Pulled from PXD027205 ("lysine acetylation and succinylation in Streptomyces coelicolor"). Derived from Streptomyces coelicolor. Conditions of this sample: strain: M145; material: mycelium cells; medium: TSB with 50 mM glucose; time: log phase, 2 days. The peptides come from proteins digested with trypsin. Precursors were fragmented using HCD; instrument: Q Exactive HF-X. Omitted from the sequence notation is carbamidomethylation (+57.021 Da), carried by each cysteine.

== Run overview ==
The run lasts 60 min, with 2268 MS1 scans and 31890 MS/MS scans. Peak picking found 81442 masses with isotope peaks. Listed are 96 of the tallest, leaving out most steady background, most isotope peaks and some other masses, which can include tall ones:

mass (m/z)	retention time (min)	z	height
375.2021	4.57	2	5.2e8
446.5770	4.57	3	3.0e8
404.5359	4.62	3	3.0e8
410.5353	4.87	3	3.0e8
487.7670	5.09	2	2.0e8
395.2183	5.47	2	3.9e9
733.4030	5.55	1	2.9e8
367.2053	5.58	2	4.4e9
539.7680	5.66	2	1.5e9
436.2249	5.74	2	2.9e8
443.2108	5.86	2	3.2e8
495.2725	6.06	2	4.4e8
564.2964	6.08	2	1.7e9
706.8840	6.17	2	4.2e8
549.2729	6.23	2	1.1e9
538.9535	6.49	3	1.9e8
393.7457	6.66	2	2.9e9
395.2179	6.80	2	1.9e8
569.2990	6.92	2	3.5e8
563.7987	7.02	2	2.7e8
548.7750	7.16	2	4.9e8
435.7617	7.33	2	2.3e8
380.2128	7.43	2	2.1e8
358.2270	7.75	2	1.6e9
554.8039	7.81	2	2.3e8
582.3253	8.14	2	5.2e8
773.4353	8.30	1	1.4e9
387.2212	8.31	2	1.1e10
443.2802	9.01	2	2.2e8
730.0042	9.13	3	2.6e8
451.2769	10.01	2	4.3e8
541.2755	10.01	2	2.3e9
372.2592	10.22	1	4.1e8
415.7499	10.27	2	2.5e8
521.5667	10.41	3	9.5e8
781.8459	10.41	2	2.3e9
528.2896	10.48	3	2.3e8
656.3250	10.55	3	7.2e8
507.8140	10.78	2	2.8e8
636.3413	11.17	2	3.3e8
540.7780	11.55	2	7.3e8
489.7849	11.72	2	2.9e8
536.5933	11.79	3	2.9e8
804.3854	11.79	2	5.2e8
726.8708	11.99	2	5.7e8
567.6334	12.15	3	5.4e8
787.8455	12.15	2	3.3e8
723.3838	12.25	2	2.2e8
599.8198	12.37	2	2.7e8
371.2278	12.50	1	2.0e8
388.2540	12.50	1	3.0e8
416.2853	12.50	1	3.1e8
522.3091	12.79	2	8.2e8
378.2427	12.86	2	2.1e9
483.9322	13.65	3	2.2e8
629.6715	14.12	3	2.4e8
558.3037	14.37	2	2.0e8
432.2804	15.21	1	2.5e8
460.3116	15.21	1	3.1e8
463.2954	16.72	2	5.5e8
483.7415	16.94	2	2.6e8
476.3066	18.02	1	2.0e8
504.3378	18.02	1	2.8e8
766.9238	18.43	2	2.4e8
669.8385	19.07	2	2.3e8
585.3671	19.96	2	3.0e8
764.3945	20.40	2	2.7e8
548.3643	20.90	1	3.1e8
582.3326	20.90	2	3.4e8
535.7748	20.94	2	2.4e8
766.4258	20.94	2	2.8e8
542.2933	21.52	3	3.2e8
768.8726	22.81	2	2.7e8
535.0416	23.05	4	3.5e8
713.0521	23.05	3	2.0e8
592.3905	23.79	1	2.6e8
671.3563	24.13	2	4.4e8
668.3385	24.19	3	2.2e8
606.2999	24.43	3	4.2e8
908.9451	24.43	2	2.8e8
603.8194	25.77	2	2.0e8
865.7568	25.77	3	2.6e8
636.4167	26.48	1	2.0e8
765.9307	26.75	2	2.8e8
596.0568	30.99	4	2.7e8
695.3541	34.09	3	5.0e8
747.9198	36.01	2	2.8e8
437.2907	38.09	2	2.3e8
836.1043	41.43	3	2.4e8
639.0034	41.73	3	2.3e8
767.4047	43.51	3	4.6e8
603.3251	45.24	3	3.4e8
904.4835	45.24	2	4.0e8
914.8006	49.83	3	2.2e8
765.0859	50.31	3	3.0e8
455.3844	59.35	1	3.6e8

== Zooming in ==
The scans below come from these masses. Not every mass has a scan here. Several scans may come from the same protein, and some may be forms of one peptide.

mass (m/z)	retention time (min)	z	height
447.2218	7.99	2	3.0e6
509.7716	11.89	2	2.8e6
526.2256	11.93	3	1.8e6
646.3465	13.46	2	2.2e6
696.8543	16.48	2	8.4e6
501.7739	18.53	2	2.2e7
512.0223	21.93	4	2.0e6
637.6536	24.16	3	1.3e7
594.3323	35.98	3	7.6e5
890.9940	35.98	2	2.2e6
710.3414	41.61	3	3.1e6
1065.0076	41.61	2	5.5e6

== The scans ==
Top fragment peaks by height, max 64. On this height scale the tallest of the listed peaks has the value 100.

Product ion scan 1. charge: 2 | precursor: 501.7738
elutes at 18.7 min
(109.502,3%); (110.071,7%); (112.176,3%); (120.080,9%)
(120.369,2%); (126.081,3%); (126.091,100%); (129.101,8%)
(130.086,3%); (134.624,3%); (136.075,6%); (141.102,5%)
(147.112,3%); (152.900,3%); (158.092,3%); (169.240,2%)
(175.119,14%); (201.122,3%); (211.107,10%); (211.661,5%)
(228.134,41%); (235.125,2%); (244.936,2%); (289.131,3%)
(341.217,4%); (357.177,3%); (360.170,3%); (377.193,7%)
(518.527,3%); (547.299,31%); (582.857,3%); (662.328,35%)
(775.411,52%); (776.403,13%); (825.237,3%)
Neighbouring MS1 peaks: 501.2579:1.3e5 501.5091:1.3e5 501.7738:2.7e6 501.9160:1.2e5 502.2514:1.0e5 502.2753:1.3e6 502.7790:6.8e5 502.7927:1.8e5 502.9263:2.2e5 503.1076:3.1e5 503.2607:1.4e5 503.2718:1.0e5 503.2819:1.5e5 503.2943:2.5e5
Peak labels:
- 175.119: y1+ +R
- 377.193: y3+ +AM
- 547.299: y5+ +GI
- 662.328: y6+ +D
- 775.411: y7+ +L
- 228.134: b2+ +GK(ac)
- 341.217: b3+ +L
- 158.092: y1-NH3+
- 289.131: y2-NH3+
- 360.170: y3-NH3+
- 211.107: b2-NH3+
- 357.177: DGIA internal
- 126.091: immonium K(ac)-NH3
Best hit: GK(ac)LDGIAMR (confident, 99%)
Protein: Glyceraldehyde-3-phosphate dehydrogenase (gap, Q9Z518)

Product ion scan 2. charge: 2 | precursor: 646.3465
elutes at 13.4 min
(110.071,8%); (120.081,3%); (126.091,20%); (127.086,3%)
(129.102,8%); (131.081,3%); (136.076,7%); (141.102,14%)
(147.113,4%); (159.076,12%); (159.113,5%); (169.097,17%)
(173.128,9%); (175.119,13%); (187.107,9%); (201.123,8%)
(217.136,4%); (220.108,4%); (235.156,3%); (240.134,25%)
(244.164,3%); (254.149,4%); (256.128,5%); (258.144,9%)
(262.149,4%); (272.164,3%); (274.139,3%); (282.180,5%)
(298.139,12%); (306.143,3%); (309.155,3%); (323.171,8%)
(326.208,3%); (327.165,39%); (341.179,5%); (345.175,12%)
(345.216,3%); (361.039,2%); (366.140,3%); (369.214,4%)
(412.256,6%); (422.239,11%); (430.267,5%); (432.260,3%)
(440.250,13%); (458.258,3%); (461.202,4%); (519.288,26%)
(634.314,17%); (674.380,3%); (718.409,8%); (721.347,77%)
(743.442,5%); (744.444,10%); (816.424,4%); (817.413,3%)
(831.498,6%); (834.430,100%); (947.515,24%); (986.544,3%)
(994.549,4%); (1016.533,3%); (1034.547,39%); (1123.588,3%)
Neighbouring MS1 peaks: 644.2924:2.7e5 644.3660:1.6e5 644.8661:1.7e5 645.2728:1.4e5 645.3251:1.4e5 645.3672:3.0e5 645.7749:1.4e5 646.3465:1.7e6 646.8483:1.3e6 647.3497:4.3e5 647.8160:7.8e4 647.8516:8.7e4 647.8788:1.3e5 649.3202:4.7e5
Peak labels:
- 175.119: y1+ +R
- 262.149: y2+ +S
- 432.260: y3+ +K(ac)
- 519.288: y4+ +S
- 634.314: y5+ +D
- 721.347: y6+ +S
- 834.430: y7+ +I
- 947.515: y8+ +I
- 1034.547: y9+ +S
- 159.076: b2+ +AS
- 258.144: b3+ +V
- 345.175: b4+ +S
- 458.258: b5+ +I
- 816.424: y7-H2O+
- 1016.533: y9-H2O+
- 240.134: b3-H2O+
- 327.165: b4-H2O+
- 440.250: b5-H2O+
- 131.081: a2+
- 430.267: a5+
- 159.113: SV-CO internal
- 169.097: SV-H2O internal
- 173.128: SI-CO internal
- 187.107: SV internal
- 201.123: SI internal
- 256.128: SVS-H2O internal
- 274.139: SVS internal
- 126.091: immonium K(ac)-NH3
Best hit: ASVSIISDSK(ac)SR (confident, 99%)
Protein: Jag (jag, Q7BUY9)

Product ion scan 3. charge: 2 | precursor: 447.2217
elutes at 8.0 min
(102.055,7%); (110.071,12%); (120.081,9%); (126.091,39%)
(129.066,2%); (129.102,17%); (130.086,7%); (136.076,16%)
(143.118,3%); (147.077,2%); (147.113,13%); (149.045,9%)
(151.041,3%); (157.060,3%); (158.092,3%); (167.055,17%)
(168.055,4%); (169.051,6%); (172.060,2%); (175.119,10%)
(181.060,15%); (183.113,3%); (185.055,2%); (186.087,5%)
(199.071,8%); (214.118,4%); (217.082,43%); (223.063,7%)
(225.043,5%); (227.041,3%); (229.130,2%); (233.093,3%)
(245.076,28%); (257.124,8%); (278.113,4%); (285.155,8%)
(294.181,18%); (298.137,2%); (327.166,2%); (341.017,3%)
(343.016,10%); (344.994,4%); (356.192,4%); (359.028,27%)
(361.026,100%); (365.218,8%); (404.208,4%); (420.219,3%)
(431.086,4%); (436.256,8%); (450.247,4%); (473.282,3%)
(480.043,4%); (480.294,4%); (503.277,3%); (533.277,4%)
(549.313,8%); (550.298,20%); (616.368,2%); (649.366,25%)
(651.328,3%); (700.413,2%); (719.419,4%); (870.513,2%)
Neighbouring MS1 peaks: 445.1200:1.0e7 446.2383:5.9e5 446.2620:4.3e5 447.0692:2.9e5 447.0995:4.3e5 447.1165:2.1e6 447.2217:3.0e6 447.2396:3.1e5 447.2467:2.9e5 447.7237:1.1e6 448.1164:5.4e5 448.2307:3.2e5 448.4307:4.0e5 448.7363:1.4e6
Peak labels:
- 147.113: y1+ +K
- 294.181: y2+ +F
- 365.218: y3+ +A
- 436.256: y4+ +A
- 550.298: y5+ +N
- 649.366: y6+ +V
- 245.076: b2+ +DE
- 129.102: y1-H2O+
- 130.086: y1-NH3+
- 217.082: a2+
- 257.124: NAA internal
- 285.155: VNA internal
- 356.192: VNAA internal
- 102.055: immonium E
- 120.081: immonium F
Best hit: DEVNAAFK (confident, 99%)
Protein: Glyceraldehyde-3-phosphate dehydrogenase (gap, Q9Z518)

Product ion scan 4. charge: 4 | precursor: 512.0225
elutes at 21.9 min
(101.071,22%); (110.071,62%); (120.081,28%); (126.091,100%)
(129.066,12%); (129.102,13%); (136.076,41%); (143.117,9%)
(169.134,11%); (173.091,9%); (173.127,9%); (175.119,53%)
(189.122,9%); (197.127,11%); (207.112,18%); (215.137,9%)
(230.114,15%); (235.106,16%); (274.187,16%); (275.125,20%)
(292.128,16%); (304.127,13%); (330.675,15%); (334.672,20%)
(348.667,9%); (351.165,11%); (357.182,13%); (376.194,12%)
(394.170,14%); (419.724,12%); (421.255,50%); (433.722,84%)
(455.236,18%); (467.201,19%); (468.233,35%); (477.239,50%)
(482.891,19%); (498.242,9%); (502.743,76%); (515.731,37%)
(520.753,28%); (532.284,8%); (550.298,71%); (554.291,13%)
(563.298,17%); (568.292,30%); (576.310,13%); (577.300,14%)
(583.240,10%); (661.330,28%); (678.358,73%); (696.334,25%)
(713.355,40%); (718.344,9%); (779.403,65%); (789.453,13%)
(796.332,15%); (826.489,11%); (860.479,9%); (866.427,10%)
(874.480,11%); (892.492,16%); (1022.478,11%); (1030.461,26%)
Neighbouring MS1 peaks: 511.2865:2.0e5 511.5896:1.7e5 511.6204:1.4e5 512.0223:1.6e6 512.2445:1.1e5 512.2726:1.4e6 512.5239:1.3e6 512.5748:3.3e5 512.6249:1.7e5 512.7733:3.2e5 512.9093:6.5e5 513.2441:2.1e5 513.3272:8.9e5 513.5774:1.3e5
Peak labels: nothing assigned
Best hit: not identified

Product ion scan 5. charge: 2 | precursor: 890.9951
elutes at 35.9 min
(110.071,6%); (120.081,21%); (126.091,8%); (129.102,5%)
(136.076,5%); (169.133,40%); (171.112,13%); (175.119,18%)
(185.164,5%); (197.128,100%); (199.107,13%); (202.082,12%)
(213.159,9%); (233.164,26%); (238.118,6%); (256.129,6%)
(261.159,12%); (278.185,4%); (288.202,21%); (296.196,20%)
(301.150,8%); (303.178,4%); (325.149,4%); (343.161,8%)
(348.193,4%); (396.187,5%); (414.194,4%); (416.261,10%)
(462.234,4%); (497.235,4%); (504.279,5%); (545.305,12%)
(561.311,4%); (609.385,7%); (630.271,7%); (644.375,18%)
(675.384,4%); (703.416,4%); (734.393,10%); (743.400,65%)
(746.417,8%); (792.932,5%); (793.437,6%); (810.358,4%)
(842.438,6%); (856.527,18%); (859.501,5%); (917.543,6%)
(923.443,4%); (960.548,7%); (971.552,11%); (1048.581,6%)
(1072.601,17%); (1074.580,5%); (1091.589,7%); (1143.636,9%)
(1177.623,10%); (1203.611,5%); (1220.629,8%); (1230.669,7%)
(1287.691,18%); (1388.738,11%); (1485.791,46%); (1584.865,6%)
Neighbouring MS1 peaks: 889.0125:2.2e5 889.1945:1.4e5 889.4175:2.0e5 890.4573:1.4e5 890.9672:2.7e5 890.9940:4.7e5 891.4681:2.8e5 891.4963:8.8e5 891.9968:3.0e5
Peak labels:
- 175.119: y1+ +R
- 303.178: y2+ +Q
- 416.261: y3+ +L
- 545.305: y4+ +E
- 644.375: y5+ +V
- 856.527: y7+ +LV
- 971.552: y8+ +D
- 1072.601: y9+ +T
- 1143.636: y10+ +A
- 1230.669: y11+ +S
- 1287.691: y12+ +G
- 1388.738: y13+ +T
- 1485.791: y14+ +P
- 743.400: y14++
- 1584.865: y15+ +V
- 792.932: y15++
- 197.128: b2+ +VP
- 296.196: b3+ +V
- 734.393: y14-H2O++
- 278.185: b3-H2O+
- 169.133: a2+
- 171.112: PT-CO internal
- 185.164: LV-CO internal
- 199.107: PT internal
- 213.159: LV internal
- 238.118: PTG-H2O internal
- 256.129: PTG internal
- 343.161: PTGS internal
- 793.437: y15++ M+1
Best hit: VPVPTGSATDLVVELQR (confident, 99%)
Protein: Glyceraldehyde-3-phosphate dehydrogenase (gap, Q9Z518)

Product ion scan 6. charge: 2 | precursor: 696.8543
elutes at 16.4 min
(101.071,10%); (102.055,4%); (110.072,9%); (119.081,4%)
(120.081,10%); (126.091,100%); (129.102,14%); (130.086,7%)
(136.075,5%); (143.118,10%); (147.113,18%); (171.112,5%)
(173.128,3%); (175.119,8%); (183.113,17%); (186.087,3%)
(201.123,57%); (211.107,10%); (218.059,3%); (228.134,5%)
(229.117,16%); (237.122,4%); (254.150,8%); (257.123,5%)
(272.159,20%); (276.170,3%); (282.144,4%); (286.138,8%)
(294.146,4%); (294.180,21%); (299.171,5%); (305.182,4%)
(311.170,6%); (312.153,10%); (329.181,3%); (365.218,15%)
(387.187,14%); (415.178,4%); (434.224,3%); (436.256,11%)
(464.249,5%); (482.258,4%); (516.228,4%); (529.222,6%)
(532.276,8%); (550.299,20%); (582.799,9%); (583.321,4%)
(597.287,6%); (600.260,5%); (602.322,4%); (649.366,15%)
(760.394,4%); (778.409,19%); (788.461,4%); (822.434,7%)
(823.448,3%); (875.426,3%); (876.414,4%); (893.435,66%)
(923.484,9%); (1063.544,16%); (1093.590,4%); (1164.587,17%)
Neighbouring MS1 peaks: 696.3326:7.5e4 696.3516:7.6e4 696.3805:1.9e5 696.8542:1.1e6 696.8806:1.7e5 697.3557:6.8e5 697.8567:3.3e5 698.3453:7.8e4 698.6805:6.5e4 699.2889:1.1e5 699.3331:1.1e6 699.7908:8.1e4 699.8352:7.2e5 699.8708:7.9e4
Relative to scan 3, the neutral mass is about 499.27 Da heavier. Shared peaks include that scan's y1+, y2+, y3+, y4+, y5+ and y6+.
Peak labels:
- 147.113: y1+ +K
- 294.180: y2+ +F
- 365.218: y3+ +A
- 436.256: y4+ +A
- 550.299: y5+ +N
- 649.366: y6+ +V
- 778.409: y7+ +E
- 893.435: y8+ +D
- 1063.544: y9+ +K(ac)
- 532.276: y9++
- 1164.587: y10+ +T
- 582.799: y10++
- 229.117: b2+ +EV
- 129.102: y1-H2O+
- 130.086: y1-NH3+
- 276.170: y2-H2O+
- 760.394: y7-H2O+
- 875.426: y8-H2O+
- 876.414: y8-NH3+
- 211.107: b2-H2O+
- 312.153: b3-H2O+
- 482.258: b4-H2O+
- 597.287: b5-H2O+
- 102.055: a1+
- 201.123: a2+
- 186.087: NA internal
- 254.150: TK(ac)-H2O internal
- 257.123: NAA internal
- 272.159: TK(ac) internal
- 286.138: K(ac)D internal
- 387.187: TK(ac)D internal
- 516.228: TK(ac)DE internal
- 120.081: immonium F
- 126.091: immonium K(ac)-NH3
- 143.118: immonium K(ac)
Best hit: EVTK(ac)DEVNAAFK (confident, 99%)
Protein: Glyceraldehyde-3-phosphate dehydrogenase (gap, Q9Z518)

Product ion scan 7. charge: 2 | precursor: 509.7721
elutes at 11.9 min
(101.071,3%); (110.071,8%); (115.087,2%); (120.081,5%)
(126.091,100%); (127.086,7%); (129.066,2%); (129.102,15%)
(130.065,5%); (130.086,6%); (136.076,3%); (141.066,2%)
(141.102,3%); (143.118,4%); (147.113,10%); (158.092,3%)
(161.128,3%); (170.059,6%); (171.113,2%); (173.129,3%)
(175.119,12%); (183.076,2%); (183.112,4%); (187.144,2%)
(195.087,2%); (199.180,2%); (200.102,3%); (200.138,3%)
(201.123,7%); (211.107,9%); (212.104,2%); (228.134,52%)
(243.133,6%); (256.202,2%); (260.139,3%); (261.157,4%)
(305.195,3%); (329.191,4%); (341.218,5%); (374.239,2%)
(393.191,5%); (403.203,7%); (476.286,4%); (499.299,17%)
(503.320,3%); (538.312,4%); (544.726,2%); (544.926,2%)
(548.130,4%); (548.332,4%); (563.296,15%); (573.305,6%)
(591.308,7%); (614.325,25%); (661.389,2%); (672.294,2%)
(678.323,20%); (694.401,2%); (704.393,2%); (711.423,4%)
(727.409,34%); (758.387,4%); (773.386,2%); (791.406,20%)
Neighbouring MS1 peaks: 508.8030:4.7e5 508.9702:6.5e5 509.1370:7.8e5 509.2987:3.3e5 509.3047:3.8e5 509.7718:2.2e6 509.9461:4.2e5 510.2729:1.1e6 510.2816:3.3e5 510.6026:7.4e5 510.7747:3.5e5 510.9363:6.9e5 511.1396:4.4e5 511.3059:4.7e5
Relative to scan 1, the neutral mass is about 16.00 Da heavier. Shared peaks include that scan's b2+, b3+ and y1+. Moved by the same mass: that scan's y3+ to 393.191, y5+ to 563.296, y6+ to 678.323, y7+ to 791.406.
Peak labels:
- 175.119: y1+ +R
- 393.191: y3+ +AM(ox)
- 563.296: y5+ +GI
- 678.323: y6+ +D
- 791.406: y7+ +L
- 228.134: b2+ +GK(ac)
- 341.218: b3+ +L
- 158.092: y1-NH3+
- 329.191: y3-CH4SO+
- 499.299: y5-CH4SO+
- 614.325: y6-CH4SO+
- 727.409: y7-CH4SO+
- 211.107: b2-NH3+
- 200.138: a2+
- 126.091: immonium K(ac)-NH3
- 143.118: immonium K(ac)
Best hit: GK(ac)LDGIAM(ox)R (confident, 99%)
Protein: Glyceraldehyde-3-phosphate dehydrogenase (gap, Q9Z518)

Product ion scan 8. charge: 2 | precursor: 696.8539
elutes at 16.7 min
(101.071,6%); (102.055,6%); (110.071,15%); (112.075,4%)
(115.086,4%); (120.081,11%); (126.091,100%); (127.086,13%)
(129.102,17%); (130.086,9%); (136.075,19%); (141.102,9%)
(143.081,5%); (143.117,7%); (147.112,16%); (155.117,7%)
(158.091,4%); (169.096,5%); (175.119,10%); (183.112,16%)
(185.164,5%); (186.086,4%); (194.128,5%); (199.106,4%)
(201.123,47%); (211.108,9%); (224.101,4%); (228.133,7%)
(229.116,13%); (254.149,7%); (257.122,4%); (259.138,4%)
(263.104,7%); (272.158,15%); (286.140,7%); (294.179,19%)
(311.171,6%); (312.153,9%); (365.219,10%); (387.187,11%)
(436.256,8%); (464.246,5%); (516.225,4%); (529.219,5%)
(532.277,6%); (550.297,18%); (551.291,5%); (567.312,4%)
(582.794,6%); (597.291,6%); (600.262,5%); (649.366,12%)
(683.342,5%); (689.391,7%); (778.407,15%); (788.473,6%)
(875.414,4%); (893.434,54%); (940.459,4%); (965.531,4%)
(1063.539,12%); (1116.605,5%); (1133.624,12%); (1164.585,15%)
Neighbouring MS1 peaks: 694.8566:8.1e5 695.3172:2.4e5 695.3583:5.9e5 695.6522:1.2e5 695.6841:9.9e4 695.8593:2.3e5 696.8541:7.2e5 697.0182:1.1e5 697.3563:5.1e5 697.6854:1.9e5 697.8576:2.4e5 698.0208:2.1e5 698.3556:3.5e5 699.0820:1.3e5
The same precursor as scan 6 and at about the same time. Recurring here: that scan's y5+, y6+, y7+, y8+, y9+, y9++, y10+ and y10++.
Peak labels:
- 147.112: y1+ +K
- 294.179: y2+ +F
- 365.219: y3+ +A
- 436.256: y4+ +A
- 550.297: y5+ +N
- 649.366: y6+ +V
- 778.407: y7+ +E
- 893.434: y8+ +D
- 1063.539: y9+ +K(ac)
- 532.277: y9++
- 1164.585: y10+ +T
- 582.794: y10++
- 229.116: b2+ +EV
- 129.102: y1-H2O+
- 130.086: y1-NH3+
- 211.108: b2-H2O+
- 312.153: b3-H2O+
- 597.291: b5-H2O+
- 102.055: a1+
- 201.123: a2+
- 115.086: AA-CO internal
- 143.081: AA internal
- 158.091: NA-CO internal
- 186.086: NA internal
- 254.149: TK(ac)-H2O internal
- 257.122: NAA internal
- 272.158: TK(ac) internal
- 286.140: K(ac)D internal
- 387.187: TK(ac)D internal
- 516.225: TK(ac)DE internal
- 120.081: immonium F
- 126.091: immonium K(ac)-NH3
- 143.117: immonium K(ac)
Best hit: EVTK(ac)DEVNAAFK (confident, 99%)
Protein: Glyceraldehyde-3-phosphate dehydrogenase (gap, Q9Z518)

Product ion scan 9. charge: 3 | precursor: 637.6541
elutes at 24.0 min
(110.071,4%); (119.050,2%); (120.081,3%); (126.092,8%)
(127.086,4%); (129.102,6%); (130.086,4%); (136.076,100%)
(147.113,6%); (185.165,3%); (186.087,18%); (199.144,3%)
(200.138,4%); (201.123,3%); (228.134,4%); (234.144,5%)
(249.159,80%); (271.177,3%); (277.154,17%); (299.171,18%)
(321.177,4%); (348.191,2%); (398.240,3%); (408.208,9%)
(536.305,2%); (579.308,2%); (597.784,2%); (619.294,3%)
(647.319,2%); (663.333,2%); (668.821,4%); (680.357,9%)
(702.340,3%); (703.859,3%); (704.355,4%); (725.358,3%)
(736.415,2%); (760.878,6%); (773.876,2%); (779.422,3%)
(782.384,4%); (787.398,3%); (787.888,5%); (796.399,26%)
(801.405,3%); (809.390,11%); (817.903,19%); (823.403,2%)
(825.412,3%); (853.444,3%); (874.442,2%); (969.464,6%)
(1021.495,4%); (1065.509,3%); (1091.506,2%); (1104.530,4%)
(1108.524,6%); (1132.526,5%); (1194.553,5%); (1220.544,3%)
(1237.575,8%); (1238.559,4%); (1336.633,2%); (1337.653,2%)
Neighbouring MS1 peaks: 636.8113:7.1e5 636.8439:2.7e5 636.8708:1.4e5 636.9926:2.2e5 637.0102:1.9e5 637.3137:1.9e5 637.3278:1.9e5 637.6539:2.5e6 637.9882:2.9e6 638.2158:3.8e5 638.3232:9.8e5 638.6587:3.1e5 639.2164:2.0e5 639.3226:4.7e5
Peak labels: nothing assigned
Best hit: unidentified

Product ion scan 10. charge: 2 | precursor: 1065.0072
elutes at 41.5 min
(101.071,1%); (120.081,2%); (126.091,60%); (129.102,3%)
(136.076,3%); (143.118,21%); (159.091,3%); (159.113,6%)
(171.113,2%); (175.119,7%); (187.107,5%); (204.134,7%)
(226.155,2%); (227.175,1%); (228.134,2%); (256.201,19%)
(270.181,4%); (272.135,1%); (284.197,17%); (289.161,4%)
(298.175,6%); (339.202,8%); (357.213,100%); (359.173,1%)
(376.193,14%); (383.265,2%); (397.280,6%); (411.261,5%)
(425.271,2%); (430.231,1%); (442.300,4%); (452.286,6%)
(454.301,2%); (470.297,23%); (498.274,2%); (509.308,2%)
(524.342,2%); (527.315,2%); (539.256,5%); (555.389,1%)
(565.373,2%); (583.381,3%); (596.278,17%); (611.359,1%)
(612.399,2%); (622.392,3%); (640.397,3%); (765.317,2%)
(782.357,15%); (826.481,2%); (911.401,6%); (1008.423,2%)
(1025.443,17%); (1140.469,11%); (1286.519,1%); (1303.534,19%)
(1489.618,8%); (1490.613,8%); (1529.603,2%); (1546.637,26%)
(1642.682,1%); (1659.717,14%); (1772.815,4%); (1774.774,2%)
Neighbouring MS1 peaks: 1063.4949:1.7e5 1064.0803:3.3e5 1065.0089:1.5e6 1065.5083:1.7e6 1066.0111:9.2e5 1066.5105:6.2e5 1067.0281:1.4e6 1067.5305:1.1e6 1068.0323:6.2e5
Peak labels:
- 175.119: y1+ +R
- 289.161: y2+ +N
- 376.193: y3+ +S
- 539.256: y4+ +Y
- 596.278: y5+ +G
- 782.357: y6+ +W
- 911.401: y7+ +E
- 1025.443: y8+ +N
- 1140.469: y9+ +D
- 1303.534: y10+ +Y
- 1489.618: y11+ +W
- 1546.637: y12+ +G
- 1659.717: y13+ +L
- 1772.815: y14+ +I
- 187.107: b2+ +SV
- 357.213: b3+ +K(ac)
- 470.297: b4+ +I
- 583.381: b5+ +L
- 640.397: b6+ +G
- 826.481: b7+ +W
- 272.135: y2-NH3+
- 1008.423: y8-NH3+
- 1529.603: y12-NH3+
- 1642.682: y13-NH3+
- 339.202: b3-H2O+
- 452.286: b4-H2O+
- 565.373: b5-H2O+
- 622.392: b6-H2O+
- 159.113: a2+
- 442.300: a4+
- 555.389: a5+
- 171.113: LG internal
- 227.175: IL internal
- 256.201: K(ac)I-CO internal
- 270.181: VK(ac) internal
- 284.197: K(ac)I internal
- 383.265: VK(ac)I internal
- 397.280: K(ac)IL internal
- 454.301: K(ac)ILG internal
- 126.091: immonium K(ac)-NH3
- 136.076: immonium Y
- 143.118: immonium K(ac)
- 159.091: immonium W
- 1490.613: y11+ M+1
Best hit: SVK(ac)ILGWYDNEWGYSNR (confident, 99%)
Protein: Glyceraldehyde-3-phosphate dehydrogenase (gap, Q9Z518)

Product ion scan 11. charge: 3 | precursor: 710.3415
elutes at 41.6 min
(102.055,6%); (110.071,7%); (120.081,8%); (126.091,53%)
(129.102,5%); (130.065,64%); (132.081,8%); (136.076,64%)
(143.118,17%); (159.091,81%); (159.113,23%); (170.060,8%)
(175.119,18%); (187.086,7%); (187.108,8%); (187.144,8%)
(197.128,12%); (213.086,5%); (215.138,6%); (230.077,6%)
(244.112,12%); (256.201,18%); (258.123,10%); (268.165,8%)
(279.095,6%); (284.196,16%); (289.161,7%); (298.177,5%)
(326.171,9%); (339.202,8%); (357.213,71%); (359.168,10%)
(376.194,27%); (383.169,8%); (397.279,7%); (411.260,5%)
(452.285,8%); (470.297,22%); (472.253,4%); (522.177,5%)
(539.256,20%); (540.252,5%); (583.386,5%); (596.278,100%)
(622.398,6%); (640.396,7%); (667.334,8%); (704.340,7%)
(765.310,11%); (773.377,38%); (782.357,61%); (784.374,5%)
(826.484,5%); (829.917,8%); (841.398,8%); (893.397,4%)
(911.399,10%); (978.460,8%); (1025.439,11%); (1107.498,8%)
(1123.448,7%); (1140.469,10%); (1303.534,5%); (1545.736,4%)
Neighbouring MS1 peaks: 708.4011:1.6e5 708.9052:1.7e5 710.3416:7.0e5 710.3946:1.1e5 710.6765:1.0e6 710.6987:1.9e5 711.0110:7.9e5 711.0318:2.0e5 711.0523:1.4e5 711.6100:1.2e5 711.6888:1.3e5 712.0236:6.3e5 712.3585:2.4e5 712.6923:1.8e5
Same neutral mass as scan 10, at another charge and at about the same time. Shared peaks include scan 10's y3+, y4+, y5+, y6+, y7+, y8+, y9+ and y10+.
Peak labels:
- 175.119: y1+ +R
- 289.161: y2+ +N
- 376.194: y3+ +S
- 539.256: y4+ +Y
- 596.278: y5+ +G
- 782.357: y6+ +W
- 911.399: y7+ +E
- 1025.439: y8+ +N
- 1140.469: y9+ +D
- 1303.534: y10+ +Y
- 187.108: b2+ +SV
- 357.213: b3+ +K(ac)
- 470.297: b4+ +I
- 583.386: b5+ +L
- 640.396: b6+ +G
- 826.484: b7+ +W
- 359.168: y3-NH3+
- 383.169: y6-NH3++
- 893.397: y7-H2O+
- 1123.448: y9-NH3+
- 765.310: y12-NH3++
- 339.202: b3-H2O+
- 452.285: b4-H2O+
- 159.113: a2+
- 704.340: p-H2O+++
- 230.077: DN internal
- 256.201: K(ac)I-CO internal
- 279.095: YD internal
- 284.196: K(ac)I internal
- 397.279: K(ac)IL internal
- 102.055: immonium E
- 126.091: immonium K(ac)-NH3
- 136.076: immonium Y
- 143.118: immonium K(ac)
- 159.091: immonium W
Best hit: SVK(ac)ILGWYDNEWGYSNR (confident, 99%)
Protein: Glyceraldehyde-3-phosphate dehydrogenase (gap, Q9Z518)

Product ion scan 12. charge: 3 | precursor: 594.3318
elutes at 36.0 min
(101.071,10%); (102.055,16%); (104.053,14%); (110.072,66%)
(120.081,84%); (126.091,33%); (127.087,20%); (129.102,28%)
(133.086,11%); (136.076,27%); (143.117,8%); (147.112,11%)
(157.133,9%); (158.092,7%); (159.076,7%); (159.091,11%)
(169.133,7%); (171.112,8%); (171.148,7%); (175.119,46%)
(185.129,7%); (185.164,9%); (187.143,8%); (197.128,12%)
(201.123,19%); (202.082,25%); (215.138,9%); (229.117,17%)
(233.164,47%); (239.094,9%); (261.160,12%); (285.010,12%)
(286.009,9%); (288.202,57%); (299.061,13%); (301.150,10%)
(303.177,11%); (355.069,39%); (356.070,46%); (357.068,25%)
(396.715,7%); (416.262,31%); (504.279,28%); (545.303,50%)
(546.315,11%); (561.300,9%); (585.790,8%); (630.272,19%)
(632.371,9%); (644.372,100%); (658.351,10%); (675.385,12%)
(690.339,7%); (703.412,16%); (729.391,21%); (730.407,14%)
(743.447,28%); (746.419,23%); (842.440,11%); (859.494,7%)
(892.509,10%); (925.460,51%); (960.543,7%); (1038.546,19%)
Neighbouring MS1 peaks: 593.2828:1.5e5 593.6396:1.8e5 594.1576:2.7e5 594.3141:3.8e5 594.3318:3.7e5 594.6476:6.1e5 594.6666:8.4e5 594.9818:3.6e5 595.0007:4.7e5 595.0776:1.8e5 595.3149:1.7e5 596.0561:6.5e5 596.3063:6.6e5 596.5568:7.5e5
The same neutral mass as scan 5, at another charge and at about the same time. Shared peaks include that scan's b2+, y1+, y2+, y3+, y4+ and y5+.
Peak labels:
- 175.119: y1+ +R
- 303.177: y2+ +Q
- 416.262: y3+ +L
- 545.303: y4+ +E
- 644.372: y5+ +V
- 743.447: y6+ +V
- 197.128: b2+ +VP
- 925.460: b10+
- 1038.546: b11+ +L
- 158.092: y1-NH3+
- 169.133: a2+
- 101.071: immonium Q
- 102.055: immonium E
Best hit: VPVPTGSATDLVVELQR (confident, 99%)
Protein: Glyceraldehyde-3-phosphate dehydrogenase (gap, Q9Z518)

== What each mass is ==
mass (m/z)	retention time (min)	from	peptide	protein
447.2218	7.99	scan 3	DEVNAAFK	gap
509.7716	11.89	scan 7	GK(ac)LDGIAM(ox)R	gap
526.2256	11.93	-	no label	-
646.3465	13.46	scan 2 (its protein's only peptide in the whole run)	ASVSIISDSK(ac)SR	jag (rests on one peptide)
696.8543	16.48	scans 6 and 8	EVTK(ac)DEVNAAFK	gap
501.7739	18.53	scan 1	GK(ac)LDGIAMR	gap
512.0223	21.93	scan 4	no label	-
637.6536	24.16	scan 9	no label	-
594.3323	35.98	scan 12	VPVPTGSATDLVVELQR	gap
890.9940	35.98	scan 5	VPVPTGSATDLVVELQR	gap
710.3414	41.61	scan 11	SVK(ac)ILGWYDNEWGYSNR	gap
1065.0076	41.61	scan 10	SVK(ac)ILGWYDNEWGYSNR	gap

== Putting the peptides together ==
- Scans 1, 3, 5, 6, 7, 8, 10, 11 and 12: 5 peptides of Glyceraldehyde-3-phosphate dehydrogenase (gap, Q9Z518). These scans cover residues 226-263 and 308-324 of its 336 residues.